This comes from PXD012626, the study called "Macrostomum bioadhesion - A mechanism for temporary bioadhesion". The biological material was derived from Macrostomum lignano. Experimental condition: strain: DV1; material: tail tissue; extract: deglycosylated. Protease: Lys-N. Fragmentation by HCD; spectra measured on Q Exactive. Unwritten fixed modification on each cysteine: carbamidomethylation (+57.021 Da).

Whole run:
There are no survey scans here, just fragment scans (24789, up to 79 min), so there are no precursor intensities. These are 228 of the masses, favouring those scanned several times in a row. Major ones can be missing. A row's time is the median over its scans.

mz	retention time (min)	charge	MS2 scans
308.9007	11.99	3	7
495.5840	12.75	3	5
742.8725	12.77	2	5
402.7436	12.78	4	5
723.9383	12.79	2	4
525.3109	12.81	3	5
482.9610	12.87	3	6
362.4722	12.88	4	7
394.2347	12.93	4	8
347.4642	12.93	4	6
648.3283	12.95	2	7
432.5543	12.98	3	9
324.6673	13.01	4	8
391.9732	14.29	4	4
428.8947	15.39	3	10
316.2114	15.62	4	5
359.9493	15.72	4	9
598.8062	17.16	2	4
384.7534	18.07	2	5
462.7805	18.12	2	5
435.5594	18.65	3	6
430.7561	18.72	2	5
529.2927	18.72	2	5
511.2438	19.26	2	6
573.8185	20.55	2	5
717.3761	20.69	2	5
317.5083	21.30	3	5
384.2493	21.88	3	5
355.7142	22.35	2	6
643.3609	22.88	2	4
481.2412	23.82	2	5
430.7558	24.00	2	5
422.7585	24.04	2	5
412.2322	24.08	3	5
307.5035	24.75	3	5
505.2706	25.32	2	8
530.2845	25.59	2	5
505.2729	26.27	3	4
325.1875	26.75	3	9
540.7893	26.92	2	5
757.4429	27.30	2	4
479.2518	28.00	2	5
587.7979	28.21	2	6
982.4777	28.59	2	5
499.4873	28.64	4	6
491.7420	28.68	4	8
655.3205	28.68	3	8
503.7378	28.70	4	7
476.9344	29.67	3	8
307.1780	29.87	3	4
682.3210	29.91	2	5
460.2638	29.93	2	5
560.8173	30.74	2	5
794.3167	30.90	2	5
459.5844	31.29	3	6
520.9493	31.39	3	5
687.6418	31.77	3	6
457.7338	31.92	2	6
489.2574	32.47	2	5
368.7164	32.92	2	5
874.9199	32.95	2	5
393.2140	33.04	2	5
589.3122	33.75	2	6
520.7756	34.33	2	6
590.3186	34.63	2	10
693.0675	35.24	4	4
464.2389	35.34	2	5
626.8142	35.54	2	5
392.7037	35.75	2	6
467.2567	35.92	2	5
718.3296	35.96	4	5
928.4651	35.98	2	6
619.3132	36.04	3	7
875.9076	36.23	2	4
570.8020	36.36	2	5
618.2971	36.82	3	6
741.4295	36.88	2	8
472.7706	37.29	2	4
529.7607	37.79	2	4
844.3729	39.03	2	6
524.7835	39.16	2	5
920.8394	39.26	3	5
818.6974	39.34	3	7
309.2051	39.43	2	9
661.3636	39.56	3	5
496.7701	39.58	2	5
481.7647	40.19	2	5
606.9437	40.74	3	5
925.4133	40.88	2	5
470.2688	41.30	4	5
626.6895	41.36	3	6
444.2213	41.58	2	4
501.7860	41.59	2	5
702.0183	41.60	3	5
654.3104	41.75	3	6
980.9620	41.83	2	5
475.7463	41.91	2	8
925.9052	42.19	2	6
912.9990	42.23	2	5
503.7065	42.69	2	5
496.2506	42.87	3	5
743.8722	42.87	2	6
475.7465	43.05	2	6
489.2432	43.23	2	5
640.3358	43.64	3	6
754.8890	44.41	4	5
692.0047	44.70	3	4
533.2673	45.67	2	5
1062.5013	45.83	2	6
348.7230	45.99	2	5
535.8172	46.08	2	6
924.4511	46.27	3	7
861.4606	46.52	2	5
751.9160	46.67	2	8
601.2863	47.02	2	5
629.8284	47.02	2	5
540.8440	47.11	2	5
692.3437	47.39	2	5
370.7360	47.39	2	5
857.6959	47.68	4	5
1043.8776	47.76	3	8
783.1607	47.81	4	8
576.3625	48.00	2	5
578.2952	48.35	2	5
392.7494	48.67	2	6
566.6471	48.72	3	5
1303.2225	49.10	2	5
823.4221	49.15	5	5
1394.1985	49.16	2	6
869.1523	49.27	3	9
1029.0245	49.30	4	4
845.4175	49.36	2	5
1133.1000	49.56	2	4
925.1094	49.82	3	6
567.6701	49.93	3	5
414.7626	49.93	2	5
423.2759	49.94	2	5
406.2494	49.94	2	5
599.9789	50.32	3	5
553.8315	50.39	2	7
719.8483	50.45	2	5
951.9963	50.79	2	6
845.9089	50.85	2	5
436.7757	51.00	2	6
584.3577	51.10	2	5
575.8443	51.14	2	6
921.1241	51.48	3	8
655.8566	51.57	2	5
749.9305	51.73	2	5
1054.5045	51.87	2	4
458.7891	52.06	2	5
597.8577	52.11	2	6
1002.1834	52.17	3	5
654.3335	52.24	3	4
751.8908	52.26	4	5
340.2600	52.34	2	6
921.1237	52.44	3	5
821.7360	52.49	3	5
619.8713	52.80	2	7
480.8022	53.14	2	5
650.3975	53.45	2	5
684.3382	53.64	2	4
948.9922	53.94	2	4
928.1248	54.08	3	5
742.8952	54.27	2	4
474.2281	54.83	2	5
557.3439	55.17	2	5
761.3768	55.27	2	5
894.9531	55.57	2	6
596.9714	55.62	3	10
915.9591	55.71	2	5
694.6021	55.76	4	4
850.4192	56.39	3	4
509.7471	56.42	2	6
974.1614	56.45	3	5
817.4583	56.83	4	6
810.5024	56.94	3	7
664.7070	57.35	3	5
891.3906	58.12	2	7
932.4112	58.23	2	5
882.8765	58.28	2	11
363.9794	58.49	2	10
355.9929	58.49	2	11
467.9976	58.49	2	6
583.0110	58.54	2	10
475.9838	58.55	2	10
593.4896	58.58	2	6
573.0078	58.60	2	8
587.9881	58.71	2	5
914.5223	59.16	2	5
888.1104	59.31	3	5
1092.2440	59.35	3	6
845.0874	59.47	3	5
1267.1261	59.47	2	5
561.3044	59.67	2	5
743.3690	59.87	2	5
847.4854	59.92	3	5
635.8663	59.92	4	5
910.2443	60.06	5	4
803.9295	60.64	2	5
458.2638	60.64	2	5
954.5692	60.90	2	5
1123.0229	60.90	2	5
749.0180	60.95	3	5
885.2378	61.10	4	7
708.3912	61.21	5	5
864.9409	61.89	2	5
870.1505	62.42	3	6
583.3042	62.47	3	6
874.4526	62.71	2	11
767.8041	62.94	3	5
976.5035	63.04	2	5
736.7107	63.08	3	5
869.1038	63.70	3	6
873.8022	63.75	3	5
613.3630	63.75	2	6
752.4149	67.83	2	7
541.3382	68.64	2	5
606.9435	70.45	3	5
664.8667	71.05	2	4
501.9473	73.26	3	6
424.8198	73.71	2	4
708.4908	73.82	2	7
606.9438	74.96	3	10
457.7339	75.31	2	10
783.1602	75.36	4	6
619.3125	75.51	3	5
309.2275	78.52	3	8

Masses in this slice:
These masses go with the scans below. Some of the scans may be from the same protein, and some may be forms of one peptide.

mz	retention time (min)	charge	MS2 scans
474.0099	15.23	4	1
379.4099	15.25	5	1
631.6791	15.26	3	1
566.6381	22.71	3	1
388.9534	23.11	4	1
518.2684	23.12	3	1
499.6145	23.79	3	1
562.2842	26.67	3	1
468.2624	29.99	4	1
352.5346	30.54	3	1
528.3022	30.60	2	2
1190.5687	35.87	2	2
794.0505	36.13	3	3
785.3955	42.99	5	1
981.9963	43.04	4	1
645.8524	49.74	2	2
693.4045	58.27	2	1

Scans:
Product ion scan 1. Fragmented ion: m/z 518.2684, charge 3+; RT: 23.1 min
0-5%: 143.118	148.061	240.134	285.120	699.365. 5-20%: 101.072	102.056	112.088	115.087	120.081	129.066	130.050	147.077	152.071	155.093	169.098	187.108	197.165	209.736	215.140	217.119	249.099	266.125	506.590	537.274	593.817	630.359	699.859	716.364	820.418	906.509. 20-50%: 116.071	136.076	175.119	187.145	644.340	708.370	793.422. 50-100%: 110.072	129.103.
Peptide matches:
1. HQTIGGSRHAFWR (confidence 0.99)
Source protein: Ribosomal protein L15 (BOX15_Mlig027482g1, A0A267ELK9)
What each peak is:
101.072,imm Q
110.072,imm H
112.088,imm R-NH3
120.081,imm F
175.119,y1
187.145,internal-TI-CO
215.140,internal-TI
249.099,b2-NH3
266.125,b2
537.274,b5
593.817,y10^2+
644.340,y11^2+
699.365,y12-H2O^2+
699.859,y12-NH3^2+
708.370,y12^2+
716.364,y5

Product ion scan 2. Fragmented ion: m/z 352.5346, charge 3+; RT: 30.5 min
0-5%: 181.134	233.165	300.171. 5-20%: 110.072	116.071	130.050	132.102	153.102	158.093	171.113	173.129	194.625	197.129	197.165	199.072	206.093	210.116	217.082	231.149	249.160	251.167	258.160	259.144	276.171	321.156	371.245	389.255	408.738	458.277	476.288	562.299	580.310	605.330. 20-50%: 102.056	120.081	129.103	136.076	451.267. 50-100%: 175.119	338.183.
Peptide matches:
1. KFISELYR (confidence 0.99)
Source protein: Ribosomal protein L15 (BOX15_Mlig027482g1, A0A267ELK9)
What each peak is:
102.056,imm E
120.081,imm F
136.076,imm Y
158.093,y1-NH3
175.119,y1
199.072,internal-SE-H2O
217.082,internal-SE
258.160,b2-H2O
259.144,b2-NH3
276.171,b2
321.156,y2-NH3
338.183,y2
371.245,b3-H2O
389.255,b3
451.267,y3
458.277,b4-H2O
476.288,b4
562.299,y4-H2O
580.310,y4
605.330,b5

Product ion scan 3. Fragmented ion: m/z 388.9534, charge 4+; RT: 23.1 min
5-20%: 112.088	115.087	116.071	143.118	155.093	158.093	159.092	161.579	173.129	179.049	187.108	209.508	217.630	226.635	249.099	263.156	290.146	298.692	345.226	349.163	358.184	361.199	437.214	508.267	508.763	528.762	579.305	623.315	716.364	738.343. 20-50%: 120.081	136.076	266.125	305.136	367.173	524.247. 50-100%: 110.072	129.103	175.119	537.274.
Same neutral mass as scan 1, in a different charge state and at about the same time. The peaks in common include scan 1's b2, b5, y1 and y5.
Peptide matches:
1. HQTIGGSRHAFWR (confidence 0.99)
Source protein: Ribosomal protein L15 (BOX15_Mlig027482g1, A0A267ELK9)
What each peak is:
110.072,imm H
112.088,imm R-NH3
120.081,imm F
158.093,y1-NH3
159.092,imm W
175.119,y1
249.099,b2-NH3
266.125,b2
349.163,b3-H2O
358.184,internal-GGSR
361.199,y2
367.173,b3
508.267,y3
508.763,y8^2+
528.762,y9-NH3^2+
537.274,b5
579.305,y4
716.364,y5

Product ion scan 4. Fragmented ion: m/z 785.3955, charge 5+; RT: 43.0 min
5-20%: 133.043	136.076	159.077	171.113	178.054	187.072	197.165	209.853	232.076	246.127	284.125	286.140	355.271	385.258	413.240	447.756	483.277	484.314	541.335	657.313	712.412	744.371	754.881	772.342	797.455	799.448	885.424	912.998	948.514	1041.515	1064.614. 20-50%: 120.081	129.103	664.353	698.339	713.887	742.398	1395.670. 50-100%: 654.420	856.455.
Peptide matches:
1. KLLEESQRSGGAAVGLDLATGEACLPADAGVLDNHCVK as its M+1 isotope (confidence 0.90)
Source protein: Methionine aminopeptidase 2 (A0A1I8FXI6)
What each peak is:
129.103,y1-H2O
133.043,imm C(cam)
159.077,internal-TG
171.113,internal-AV
187.072,internal-GE
232.076,internal-AC
284.125,internal-PAD
286.140,internal-GLD
355.271,b3
413.240,internal-LDLA
484.314,b4
657.313,y5
664.353,b13^2+
698.339,y13^2+
713.887,b14^2+
742.398,b15^2+
754.881,y14^2+
772.342,y6
856.455,b17^2+
885.424,y7
912.998,b18^2+
948.514,b19^2+
1041.515,y9
1395.670,y13

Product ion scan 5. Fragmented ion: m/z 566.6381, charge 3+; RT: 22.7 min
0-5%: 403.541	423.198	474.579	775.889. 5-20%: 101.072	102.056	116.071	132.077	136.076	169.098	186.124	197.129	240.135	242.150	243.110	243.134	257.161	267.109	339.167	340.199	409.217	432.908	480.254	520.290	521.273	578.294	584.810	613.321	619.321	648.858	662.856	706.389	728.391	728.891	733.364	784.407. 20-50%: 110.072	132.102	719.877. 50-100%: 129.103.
Peptide matches:
1. KGATYGKPVHEGVNQL (confidence 0.99)
Source protein: Ribosomal protein L15 (BOX15_Mlig027482g1, A0A267ELK9)
What each peak is:
101.072,imm Q
102.056,imm E
110.072,imm H
132.102,y1
136.076,imm Y
169.098,b2-NH3
186.124,b2
197.129,internal-PV
240.135,b3-NH3
242.150,y2-H2O
243.110,internal-NQ
243.134,y2-NH3
257.161,b3
267.109,internal-HE
340.199,b4-H2O
423.198,internal-VHEG
520.290,b10^2+
521.273,b5
578.294,b6
584.810,b11^2+
613.321,b12^2+
619.321,internal-PVHEGV
662.856,b13^2+
706.389,b7
719.877,b14^2+

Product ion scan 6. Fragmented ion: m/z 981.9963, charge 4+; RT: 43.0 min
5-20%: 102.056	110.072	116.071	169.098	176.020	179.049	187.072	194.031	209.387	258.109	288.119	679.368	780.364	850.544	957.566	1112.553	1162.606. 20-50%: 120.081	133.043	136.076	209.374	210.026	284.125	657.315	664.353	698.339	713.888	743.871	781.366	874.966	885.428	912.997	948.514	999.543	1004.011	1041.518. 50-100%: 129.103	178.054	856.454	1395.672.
Peptide matches:
1. KLLEESQRSGGAAVGLDLATGEACLPADAGVLDNHCVK as its M+3 isotope (confidence 0.90)
Source protein: Methionine aminopeptidase 2 (A0A1I8FXI6)
What each peak is:
102.056,imm E
110.072,imm H
129.103,y1-H2O
133.043,imm C(cam)
258.109,internal-GEA
284.125,internal-PAD
288.119,internal-TGE
657.315,y5
664.353,b13^2+
698.339,y13^2+
713.888,b14^2+
856.454,b17^2+
885.428,y7
912.997,b18^2+
948.514,b19^2+
1041.518,y9
1112.553,y10
1395.672,y13

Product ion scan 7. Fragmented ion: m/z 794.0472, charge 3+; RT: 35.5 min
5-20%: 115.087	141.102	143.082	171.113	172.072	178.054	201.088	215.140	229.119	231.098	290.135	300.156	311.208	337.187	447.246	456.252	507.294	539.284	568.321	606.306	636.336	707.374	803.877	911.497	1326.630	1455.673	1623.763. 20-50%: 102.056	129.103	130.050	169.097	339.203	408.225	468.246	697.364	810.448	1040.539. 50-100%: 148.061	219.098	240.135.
Peptide matches:
1. SGPRAVELTENGDEPAPAAVEAAE (confidence 0.50)
2. SGPRAVEITENGDEPAPAAVEAAE (confidence 0.50)
The I/L forms fit the peaks equally well.
Source protein: Troponin T (BOX15_Mlig023512g1, A0A267FH39)
What each peak is, assuming the first:
102.056,imm E
115.087,internal-AA-CO
130.050,y1-H2O
141.102,internal-PA-CO
143.082,internal-AA
148.061,y1
169.097,internal-PA
171.113,internal-AV
172.072,internal-NG
201.088,y2-H2O
215.140,internal-LT
219.098,y2
229.119,internal-VE
231.098,internal-TE
240.135,internal-APA
290.135,y3
300.156,internal-AVE
337.187,internal-PAPA
339.203,internal-PAAV
408.225,internal-PAPAA
447.246,b9-H2O^2+
456.252,b9^2+
468.246,internal-PAAVE
507.294,internal-PAPAAV
539.284,internal-PAAVEA
568.321,b6
606.306,b12^2+
697.364,b7
803.877,b16-NH3^2+
810.448,b8
911.497,b9
1040.539,b10
1326.630,b13
1455.673,b14
1623.763,b16

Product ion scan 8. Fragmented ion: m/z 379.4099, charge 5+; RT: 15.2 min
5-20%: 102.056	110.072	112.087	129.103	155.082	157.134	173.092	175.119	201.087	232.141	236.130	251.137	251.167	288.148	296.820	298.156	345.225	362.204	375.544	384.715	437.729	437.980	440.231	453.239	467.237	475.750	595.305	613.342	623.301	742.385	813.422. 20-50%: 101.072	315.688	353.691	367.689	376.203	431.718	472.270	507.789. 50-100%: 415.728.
Peptide matches:
1. KNQRSHQAIAEERIGR (confidence 0.99)
Source protein: Ribosomal protein L15 (BOX15_Mlig027482g1, A0A267ELK9)
What each peak is:
101.072,imm Q
102.056,imm E
110.072,imm H
112.087,imm R-NH3
173.092,internal-AE-CO
175.119,y1
201.087,internal-AE
232.141,y2
251.137,b6^3+
251.167,y4^2+
315.688,y5^2+
345.225,y3
367.689,b6-NH3^2+
376.203,b6^2+
415.728,y7^2+
431.718,b7-NH3^2+
440.231,b7^2+
467.237,b8-NH3^2+
472.270,y8^2+
475.750,b8^2+
507.789,y9^2+
613.342,y5-NH3
742.385,y6-NH3
813.422,y7-NH3

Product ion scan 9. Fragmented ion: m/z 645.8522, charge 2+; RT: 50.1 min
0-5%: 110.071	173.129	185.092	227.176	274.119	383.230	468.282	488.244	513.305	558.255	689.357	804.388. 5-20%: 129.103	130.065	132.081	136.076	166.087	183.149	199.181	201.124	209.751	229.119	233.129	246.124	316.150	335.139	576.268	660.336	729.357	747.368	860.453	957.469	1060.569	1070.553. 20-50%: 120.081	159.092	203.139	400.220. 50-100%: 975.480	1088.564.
Peptide matches:
1. KGVDPYSLDLLA (confidence 0.99)
Source protein: Methionine aminopeptidase 2 (A0A1I8FXI6)
What each peak is:
136.076,imm Y
173.129,internal-SL-CO
199.181,internal-LL-CO
201.124,internal-SL
203.139,y2
227.176,internal-LL
229.119,internal-LD
316.150,internal-SLD
400.220,b4
488.244,b9^2+
576.268,internal-PYSLD
660.336,b6
729.357,b7-H2O
747.368,b7
860.453,b8
957.469,b9-H2O
975.480,b9
1060.569,a10
1070.553,b10-H2O
1088.564,b10

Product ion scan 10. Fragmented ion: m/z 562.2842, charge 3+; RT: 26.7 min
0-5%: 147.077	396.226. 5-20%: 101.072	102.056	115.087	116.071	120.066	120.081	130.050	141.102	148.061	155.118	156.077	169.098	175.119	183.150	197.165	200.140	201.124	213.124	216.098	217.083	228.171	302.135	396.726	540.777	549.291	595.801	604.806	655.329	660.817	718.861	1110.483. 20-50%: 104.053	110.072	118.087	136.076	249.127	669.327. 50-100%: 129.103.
Peptide matches:
1. KVLASNAGHDSQEVMV (confidence 0.90)
Source protein: Methionine aminopeptidase 2 (A0A1I8FXI6)
What each peak is:
101.072,imm Q
102.056,imm E
104.053,imm M
110.072,imm H
118.087,y1
228.171,b2
249.127,y2
540.777,b11^2+
595.801,b12-H2O^2+
604.806,b12^2+
660.817,b13-NH3^2+
669.327,b13^2+
718.861,b14^2+

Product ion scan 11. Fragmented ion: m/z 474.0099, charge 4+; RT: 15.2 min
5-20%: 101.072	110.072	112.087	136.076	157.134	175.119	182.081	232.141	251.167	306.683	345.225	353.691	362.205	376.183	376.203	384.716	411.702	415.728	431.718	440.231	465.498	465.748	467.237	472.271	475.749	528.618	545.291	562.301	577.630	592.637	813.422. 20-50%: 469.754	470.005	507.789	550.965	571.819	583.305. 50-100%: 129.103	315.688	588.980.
Same neutral mass as scan 8, at another charge and at about the same time. The peaks in common include that scan's y1, y2, y3, y4^2+, y5^2+, y7^2+, y8^2+ and y9^2+.
Peptide matches:
1. KNQRSHQAIAEERIGR (confidence 0.99)
Source protein: Ribosomal protein L15 (BOX15_Mlig027482g1, A0A267ELK9)
What each peak is:
101.072,imm Q
110.072,imm H
112.087,imm R-NH3
175.119,y1
232.141,y2
251.167,y4^2+
306.683,y5-H2O^2+
315.688,y5^2+
345.225,y3
376.203,b6^2+
415.728,y7^2+
431.718,b7-NH3^2+
440.231,b7^2+
467.237,b8-NH3^2+
469.754,p-NH3^4+
470.005,p-NH3^4+ M+1
472.271,y8^2+
475.749,b8^2+
507.789,y9^2+
550.965,y14^3+
571.819,y10^2+
588.980,y15^3+
813.422,y7-NH3

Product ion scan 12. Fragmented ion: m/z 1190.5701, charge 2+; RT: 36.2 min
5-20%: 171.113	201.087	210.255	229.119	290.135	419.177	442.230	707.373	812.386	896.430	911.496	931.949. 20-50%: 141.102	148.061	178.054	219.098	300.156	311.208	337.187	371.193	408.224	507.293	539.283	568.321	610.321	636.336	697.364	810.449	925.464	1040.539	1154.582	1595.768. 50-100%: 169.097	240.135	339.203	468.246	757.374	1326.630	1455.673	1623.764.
Peptide matches:
1. SGPRAVELTENGDEPAPAAVEAAE (confidence 0.50)
2. SGPRAVEITENGDEPAPAAVEAAE (confidence 0.50)
The I/L forms fit the peaks equally well.
Source protein: Troponin T (BOX15_Mlig023512g1, A0A267FH39)
What each peak is, assuming the first:
141.102,internal-PA-CO
148.061,y1
169.097,internal-PA
171.113,internal-AV
201.087,y2-H2O
219.098,y2
229.119,internal-VE
240.135,internal-APA
290.135,y3
300.156,internal-AVE
337.187,internal-PAPA
339.203,internal-PAAV
371.193,internal-AAVE
408.224,internal-PAPAA
419.177,y4
468.246,internal-PAAVE
507.293,internal-PAPAAV
539.283,internal-PAAVEA
568.321,b6
697.364,b7
757.374,y8
810.449,b8
812.386,b16^2+
896.430,b18^2+
911.496,b9
925.464,y10
931.949,b19^2+
1040.539,b10
1154.582,b11
1326.630,b13
1455.673,b14
1595.768,a16
1623.764,b16

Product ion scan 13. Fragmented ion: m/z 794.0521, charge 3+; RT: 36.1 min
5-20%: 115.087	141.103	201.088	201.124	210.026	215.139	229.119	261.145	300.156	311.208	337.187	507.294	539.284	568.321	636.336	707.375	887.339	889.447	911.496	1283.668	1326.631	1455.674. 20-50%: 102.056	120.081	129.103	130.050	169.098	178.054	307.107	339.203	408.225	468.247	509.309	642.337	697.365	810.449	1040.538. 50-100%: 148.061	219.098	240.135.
Peptide matches:
1. SGPRAVELTENGDEPAPAAVEAAE (confidence 0.45)
2. SGPRAVEITENGDEPAPAAVEAAE (confidence 0.45)
The I/L forms fit the peaks equally well.
Source protein: Troponin T (BOX15_Mlig023512g1, A0A267FH39)
What each peak is, assuming the first:
102.056,imm E
130.050,y1-H2O
148.061,y1
201.088,y2-H2O
219.098,y2
240.135,internal-APA
300.156,internal-AVE
337.187,internal-PAPA
339.203,internal-PAAV
408.225,internal-PAPAA
468.247,internal-PAAVE
507.294,internal-PAPAAV
539.284,internal-PAAVEA
568.321,b6
697.365,b7
810.449,b8
911.496,b9
1040.538,b10
1326.631,b13
1455.674,b14

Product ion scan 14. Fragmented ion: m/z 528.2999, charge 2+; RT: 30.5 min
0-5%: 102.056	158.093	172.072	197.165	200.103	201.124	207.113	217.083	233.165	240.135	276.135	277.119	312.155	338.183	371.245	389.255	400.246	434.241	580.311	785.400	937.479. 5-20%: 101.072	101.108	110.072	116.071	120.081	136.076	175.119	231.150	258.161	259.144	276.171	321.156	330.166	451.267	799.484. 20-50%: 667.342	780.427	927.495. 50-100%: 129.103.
The same neutral mass as scan 2, in a different charge state and at about the same time. Shared peaks include scan 2's b2, b3, y1, y2, y3 and y4.
Peptide matches:
1. KFISELYR (confidence 0.99)
Source protein: Ribosomal protein L15 (BOX15_Mlig027482g1, A0A267ELK9)
What each peak is:
101.108,a1
102.056,imm E
120.081,imm F
136.076,imm Y
158.093,y1-NH3
175.119,y1
201.124,internal-IS
217.083,internal-SE
258.161,b2-H2O
259.144,b2-NH3
276.171,b2
312.155,internal-ISE-H2O
321.156,y2-NH3
330.166,internal-ISE
338.183,y2
371.245,b3-H2O
389.255,b3
434.241,y3-NH3
451.267,y3
580.311,y4
667.342,y5
780.427,y6
927.495,y7

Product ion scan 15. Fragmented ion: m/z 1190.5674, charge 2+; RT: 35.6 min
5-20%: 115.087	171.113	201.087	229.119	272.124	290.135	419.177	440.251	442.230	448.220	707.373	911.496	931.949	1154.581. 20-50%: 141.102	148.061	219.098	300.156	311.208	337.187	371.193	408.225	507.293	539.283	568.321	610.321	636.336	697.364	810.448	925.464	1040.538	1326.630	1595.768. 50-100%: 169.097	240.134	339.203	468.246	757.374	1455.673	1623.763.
Peptide matches:
1. SGPRAVELTENGDEPAPAAVEAAE (confidence 0.50)
2. SGPRAVEITENGDEPAPAAVEAAE (confidence 0.50)
The I/L forms fit the peaks equally well.
Source protein: Troponin T (BOX15_Mlig023512g1, A0A267FH39)
What each peak is, assuming the first:
141.102,internal-PA-CO
148.061,y1
169.097,internal-PA
171.113,internal-AV
201.087,y2-H2O
219.098,y2
229.119,internal-VE
240.134,internal-APA
272.124,y3-H2O
290.135,y3
300.156,internal-AVE
337.187,internal-PAPA
339.203,internal-PAAV
371.193,internal-AAVE
408.225,internal-PAPAA
419.177,y4
468.246,internal-PAAVE
507.293,internal-PAPAAV
539.283,internal-PAAVEA
568.321,b6
697.364,b7
757.374,y8
810.448,b8
911.496,b9
925.464,y10
931.949,b19^2+
1040.538,b10
1154.581,b11
1326.630,b13
1455.673,b14
1595.768,a16
1623.763,b16

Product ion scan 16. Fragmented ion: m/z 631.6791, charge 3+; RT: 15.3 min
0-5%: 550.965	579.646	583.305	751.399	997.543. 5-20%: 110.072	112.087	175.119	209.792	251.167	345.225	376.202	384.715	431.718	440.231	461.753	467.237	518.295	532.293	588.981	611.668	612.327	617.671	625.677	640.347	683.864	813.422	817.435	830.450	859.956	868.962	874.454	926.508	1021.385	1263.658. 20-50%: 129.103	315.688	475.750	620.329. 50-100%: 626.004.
Same neutral mass as scan 8, in a different charge state and at about the same time. Shared peaks include that scan's b6^2+, b7^2+, b8^2+, y1, y3, y4^2+ and y5^2+.
Peptide matches:
1. KNQRSHQAIAEERIGR (confidence 0.99)
Source protein: Ribosomal protein L15 (BOX15_Mlig027482g1, A0A267ELK9)
What each peak is:
110.072,imm H
112.087,imm R-NH3
175.119,y1
251.167,y4^2+
315.688,y5^2+
345.225,y3
376.202,b6^2+
431.718,b7-NH3^2+
440.231,b7^2+
467.237,b8-NH3^2+
475.750,b8^2+
532.293,b9^2+
550.965,y14^3+
588.981,y15^3+
625.677,p-H2O^3+
626.004,p-NH3^3+
640.347,y11^2+
683.864,y12^2+
751.399,b6
813.422,y7-NH3
817.435,y14-NH3^2+
830.450,y7
859.956,b15^2+
874.454,y15-NH3^2+
926.508,y8-NH3
997.543,y9-NH3
1263.658,b11

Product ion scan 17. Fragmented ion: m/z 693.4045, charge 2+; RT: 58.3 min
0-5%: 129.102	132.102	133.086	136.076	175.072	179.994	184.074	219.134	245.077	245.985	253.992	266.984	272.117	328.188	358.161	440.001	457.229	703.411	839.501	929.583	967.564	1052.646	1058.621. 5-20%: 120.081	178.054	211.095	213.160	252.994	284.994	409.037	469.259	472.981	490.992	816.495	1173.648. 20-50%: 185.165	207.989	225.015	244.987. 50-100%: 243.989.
Peptide matches:
1. LVDEILRAGLSSL (confidence 0.99)
Source protein: Methionine aminopeptidase 2 (A0A1I8FXI6)
What each peak is:
132.102,y1
185.165,a2
213.160,b2
219.134,y2
328.188,b3
358.161,internal-DEI
457.229,b4
703.411,y7
816.495,y8
839.501,b7
929.583,y9
967.564,b9
1058.621,y10
1173.648,y11

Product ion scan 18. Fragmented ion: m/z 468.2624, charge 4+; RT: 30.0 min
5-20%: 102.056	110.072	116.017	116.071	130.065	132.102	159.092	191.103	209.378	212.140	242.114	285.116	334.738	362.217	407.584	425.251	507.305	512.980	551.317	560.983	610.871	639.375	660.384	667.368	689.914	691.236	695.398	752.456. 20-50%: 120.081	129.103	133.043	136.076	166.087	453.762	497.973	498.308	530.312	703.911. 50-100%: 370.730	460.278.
Peptide matches:
1. KAIRRDPRINWICTA (confidence 0.90)
Source protein: Ribosomal protein L15 (BOX15_Mlig027482g1, A0A267ELK9)
What each peak is:
133.043,imm C(cam)
159.092,imm W
191.103,y2
362.217,b6-NH3^2+
370.730,b6^2+
407.584,b10^3+
507.305,b12^3+
610.871,b10^2+
667.368,internal-PRINW
695.398,b11-NH3^2+
703.911,b11^2+

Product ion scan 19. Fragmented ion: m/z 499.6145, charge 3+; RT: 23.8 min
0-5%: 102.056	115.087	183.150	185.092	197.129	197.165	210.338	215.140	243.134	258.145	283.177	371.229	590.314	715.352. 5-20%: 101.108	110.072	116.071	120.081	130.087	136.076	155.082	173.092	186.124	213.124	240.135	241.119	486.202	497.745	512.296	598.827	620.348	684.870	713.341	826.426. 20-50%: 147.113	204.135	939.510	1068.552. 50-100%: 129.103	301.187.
Peptide matches:
1. KELIARPICDPGK (confidence 0.99)
Source protein: Long-chain-acyl-CoA dehydrogenase (BOX15_Mlig010023g1, A0A267EDP9)
What each peak is:
101.108,a1
102.056,imm E
129.103,y1-H2O
130.087,y1-NH3
147.113,y1
155.082,internal-PG
186.124,y2-H2O
204.135,y2
215.140,internal-EL-CO
240.135,b2-H2O
241.119,b2-NH3
243.134,internal-EL
258.145,b2
283.177,y3-H2O
301.187,y3
371.229,b3
486.202,internal-PICD
590.314,b10-NH3^2+
598.827,b10^2+
620.348,y11^2+
684.870,y12^2+

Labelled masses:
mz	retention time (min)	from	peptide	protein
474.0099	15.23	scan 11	KNQRSHQAIAEERIGR	Ribosomal protein L15 (A0A267ELK9)
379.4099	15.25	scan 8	KNQRSHQAIAEERIGR	Ribosomal protein L15 (A0A267ELK9)
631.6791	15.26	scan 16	KNQRSHQAIAEERIGR	Ribosomal protein L15 (A0A267ELK9)
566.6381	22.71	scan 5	KGATYGKPVHEGVNQL	Ribosomal protein L15 (A0A267ELK9)
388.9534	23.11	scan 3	HQTIGGSRHAFWR	Ribosomal protein L15 (A0A267ELK9)
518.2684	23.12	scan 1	HQTIGGSRHAFWR	Ribosomal protein L15 (A0A267ELK9)
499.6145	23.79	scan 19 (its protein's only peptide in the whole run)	KELIARPICDPGK	Long-chain-acyl-CoA dehydrogenase (A0A267EDP9) (rests on one peptide)
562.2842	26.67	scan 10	KVLASNAGHDSQEVMV	Methionine aminopeptidase 2 (A0A1I8FXI6)
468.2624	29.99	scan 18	KAIRRDPRINWICTA	Ribosomal protein L15 (A0A267ELK9)
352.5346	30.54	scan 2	KFISELYR	Ribosomal protein L15 (A0A267ELK9)
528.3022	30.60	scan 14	KFISELYR	Ribosomal protein L15 (A0A267ELK9)
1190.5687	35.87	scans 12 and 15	SGPRAVELTENGDEPAPAAVEAAE (I or L uncertain)	Troponin T (A0A267FH39)
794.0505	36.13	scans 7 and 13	SGPRAVELTENGDEPAPAAVEAAE (I or L uncertain)	Troponin T (A0A267FH39)
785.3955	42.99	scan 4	KLLEESQRSGGAAVGLDLATGEACLPADAGVLDNHCVK as its M+1 isotope	Methionine aminopeptidase 2 (A0A1I8FXI6)
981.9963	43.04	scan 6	KLLEESQRSGGAAVGLDLATGEACLPADAGVLDNHCVK as its M+3 isotope	Methionine aminopeptidase 2 (A0A1I8FXI6)
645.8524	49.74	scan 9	KGVDPYSLDLLA	Methionine aminopeptidase 2 (A0A1I8FXI6)
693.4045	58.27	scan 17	LVDEILRAGLSSL	Methionine aminopeptidase 2 (A0A1I8FXI6)

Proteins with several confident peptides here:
- Scans 1, 2, 3, 5, 8, 11, 14, 16 and 18: 5 peptides of Ribosomal protein L15 (BOX15_Mlig027482g1, A0A267ELK9). These scans cover residues 6-13, 78-109, 141-155 and 182-194 of its 205 residues.
- Scans 4, 6, 9, 10 and 17: 4 peptides of Methionine aminopeptidase 2 (A0A1I8FXI6). These scans cover residues 758-769, 912-965 and 981-993 of its 996 residues.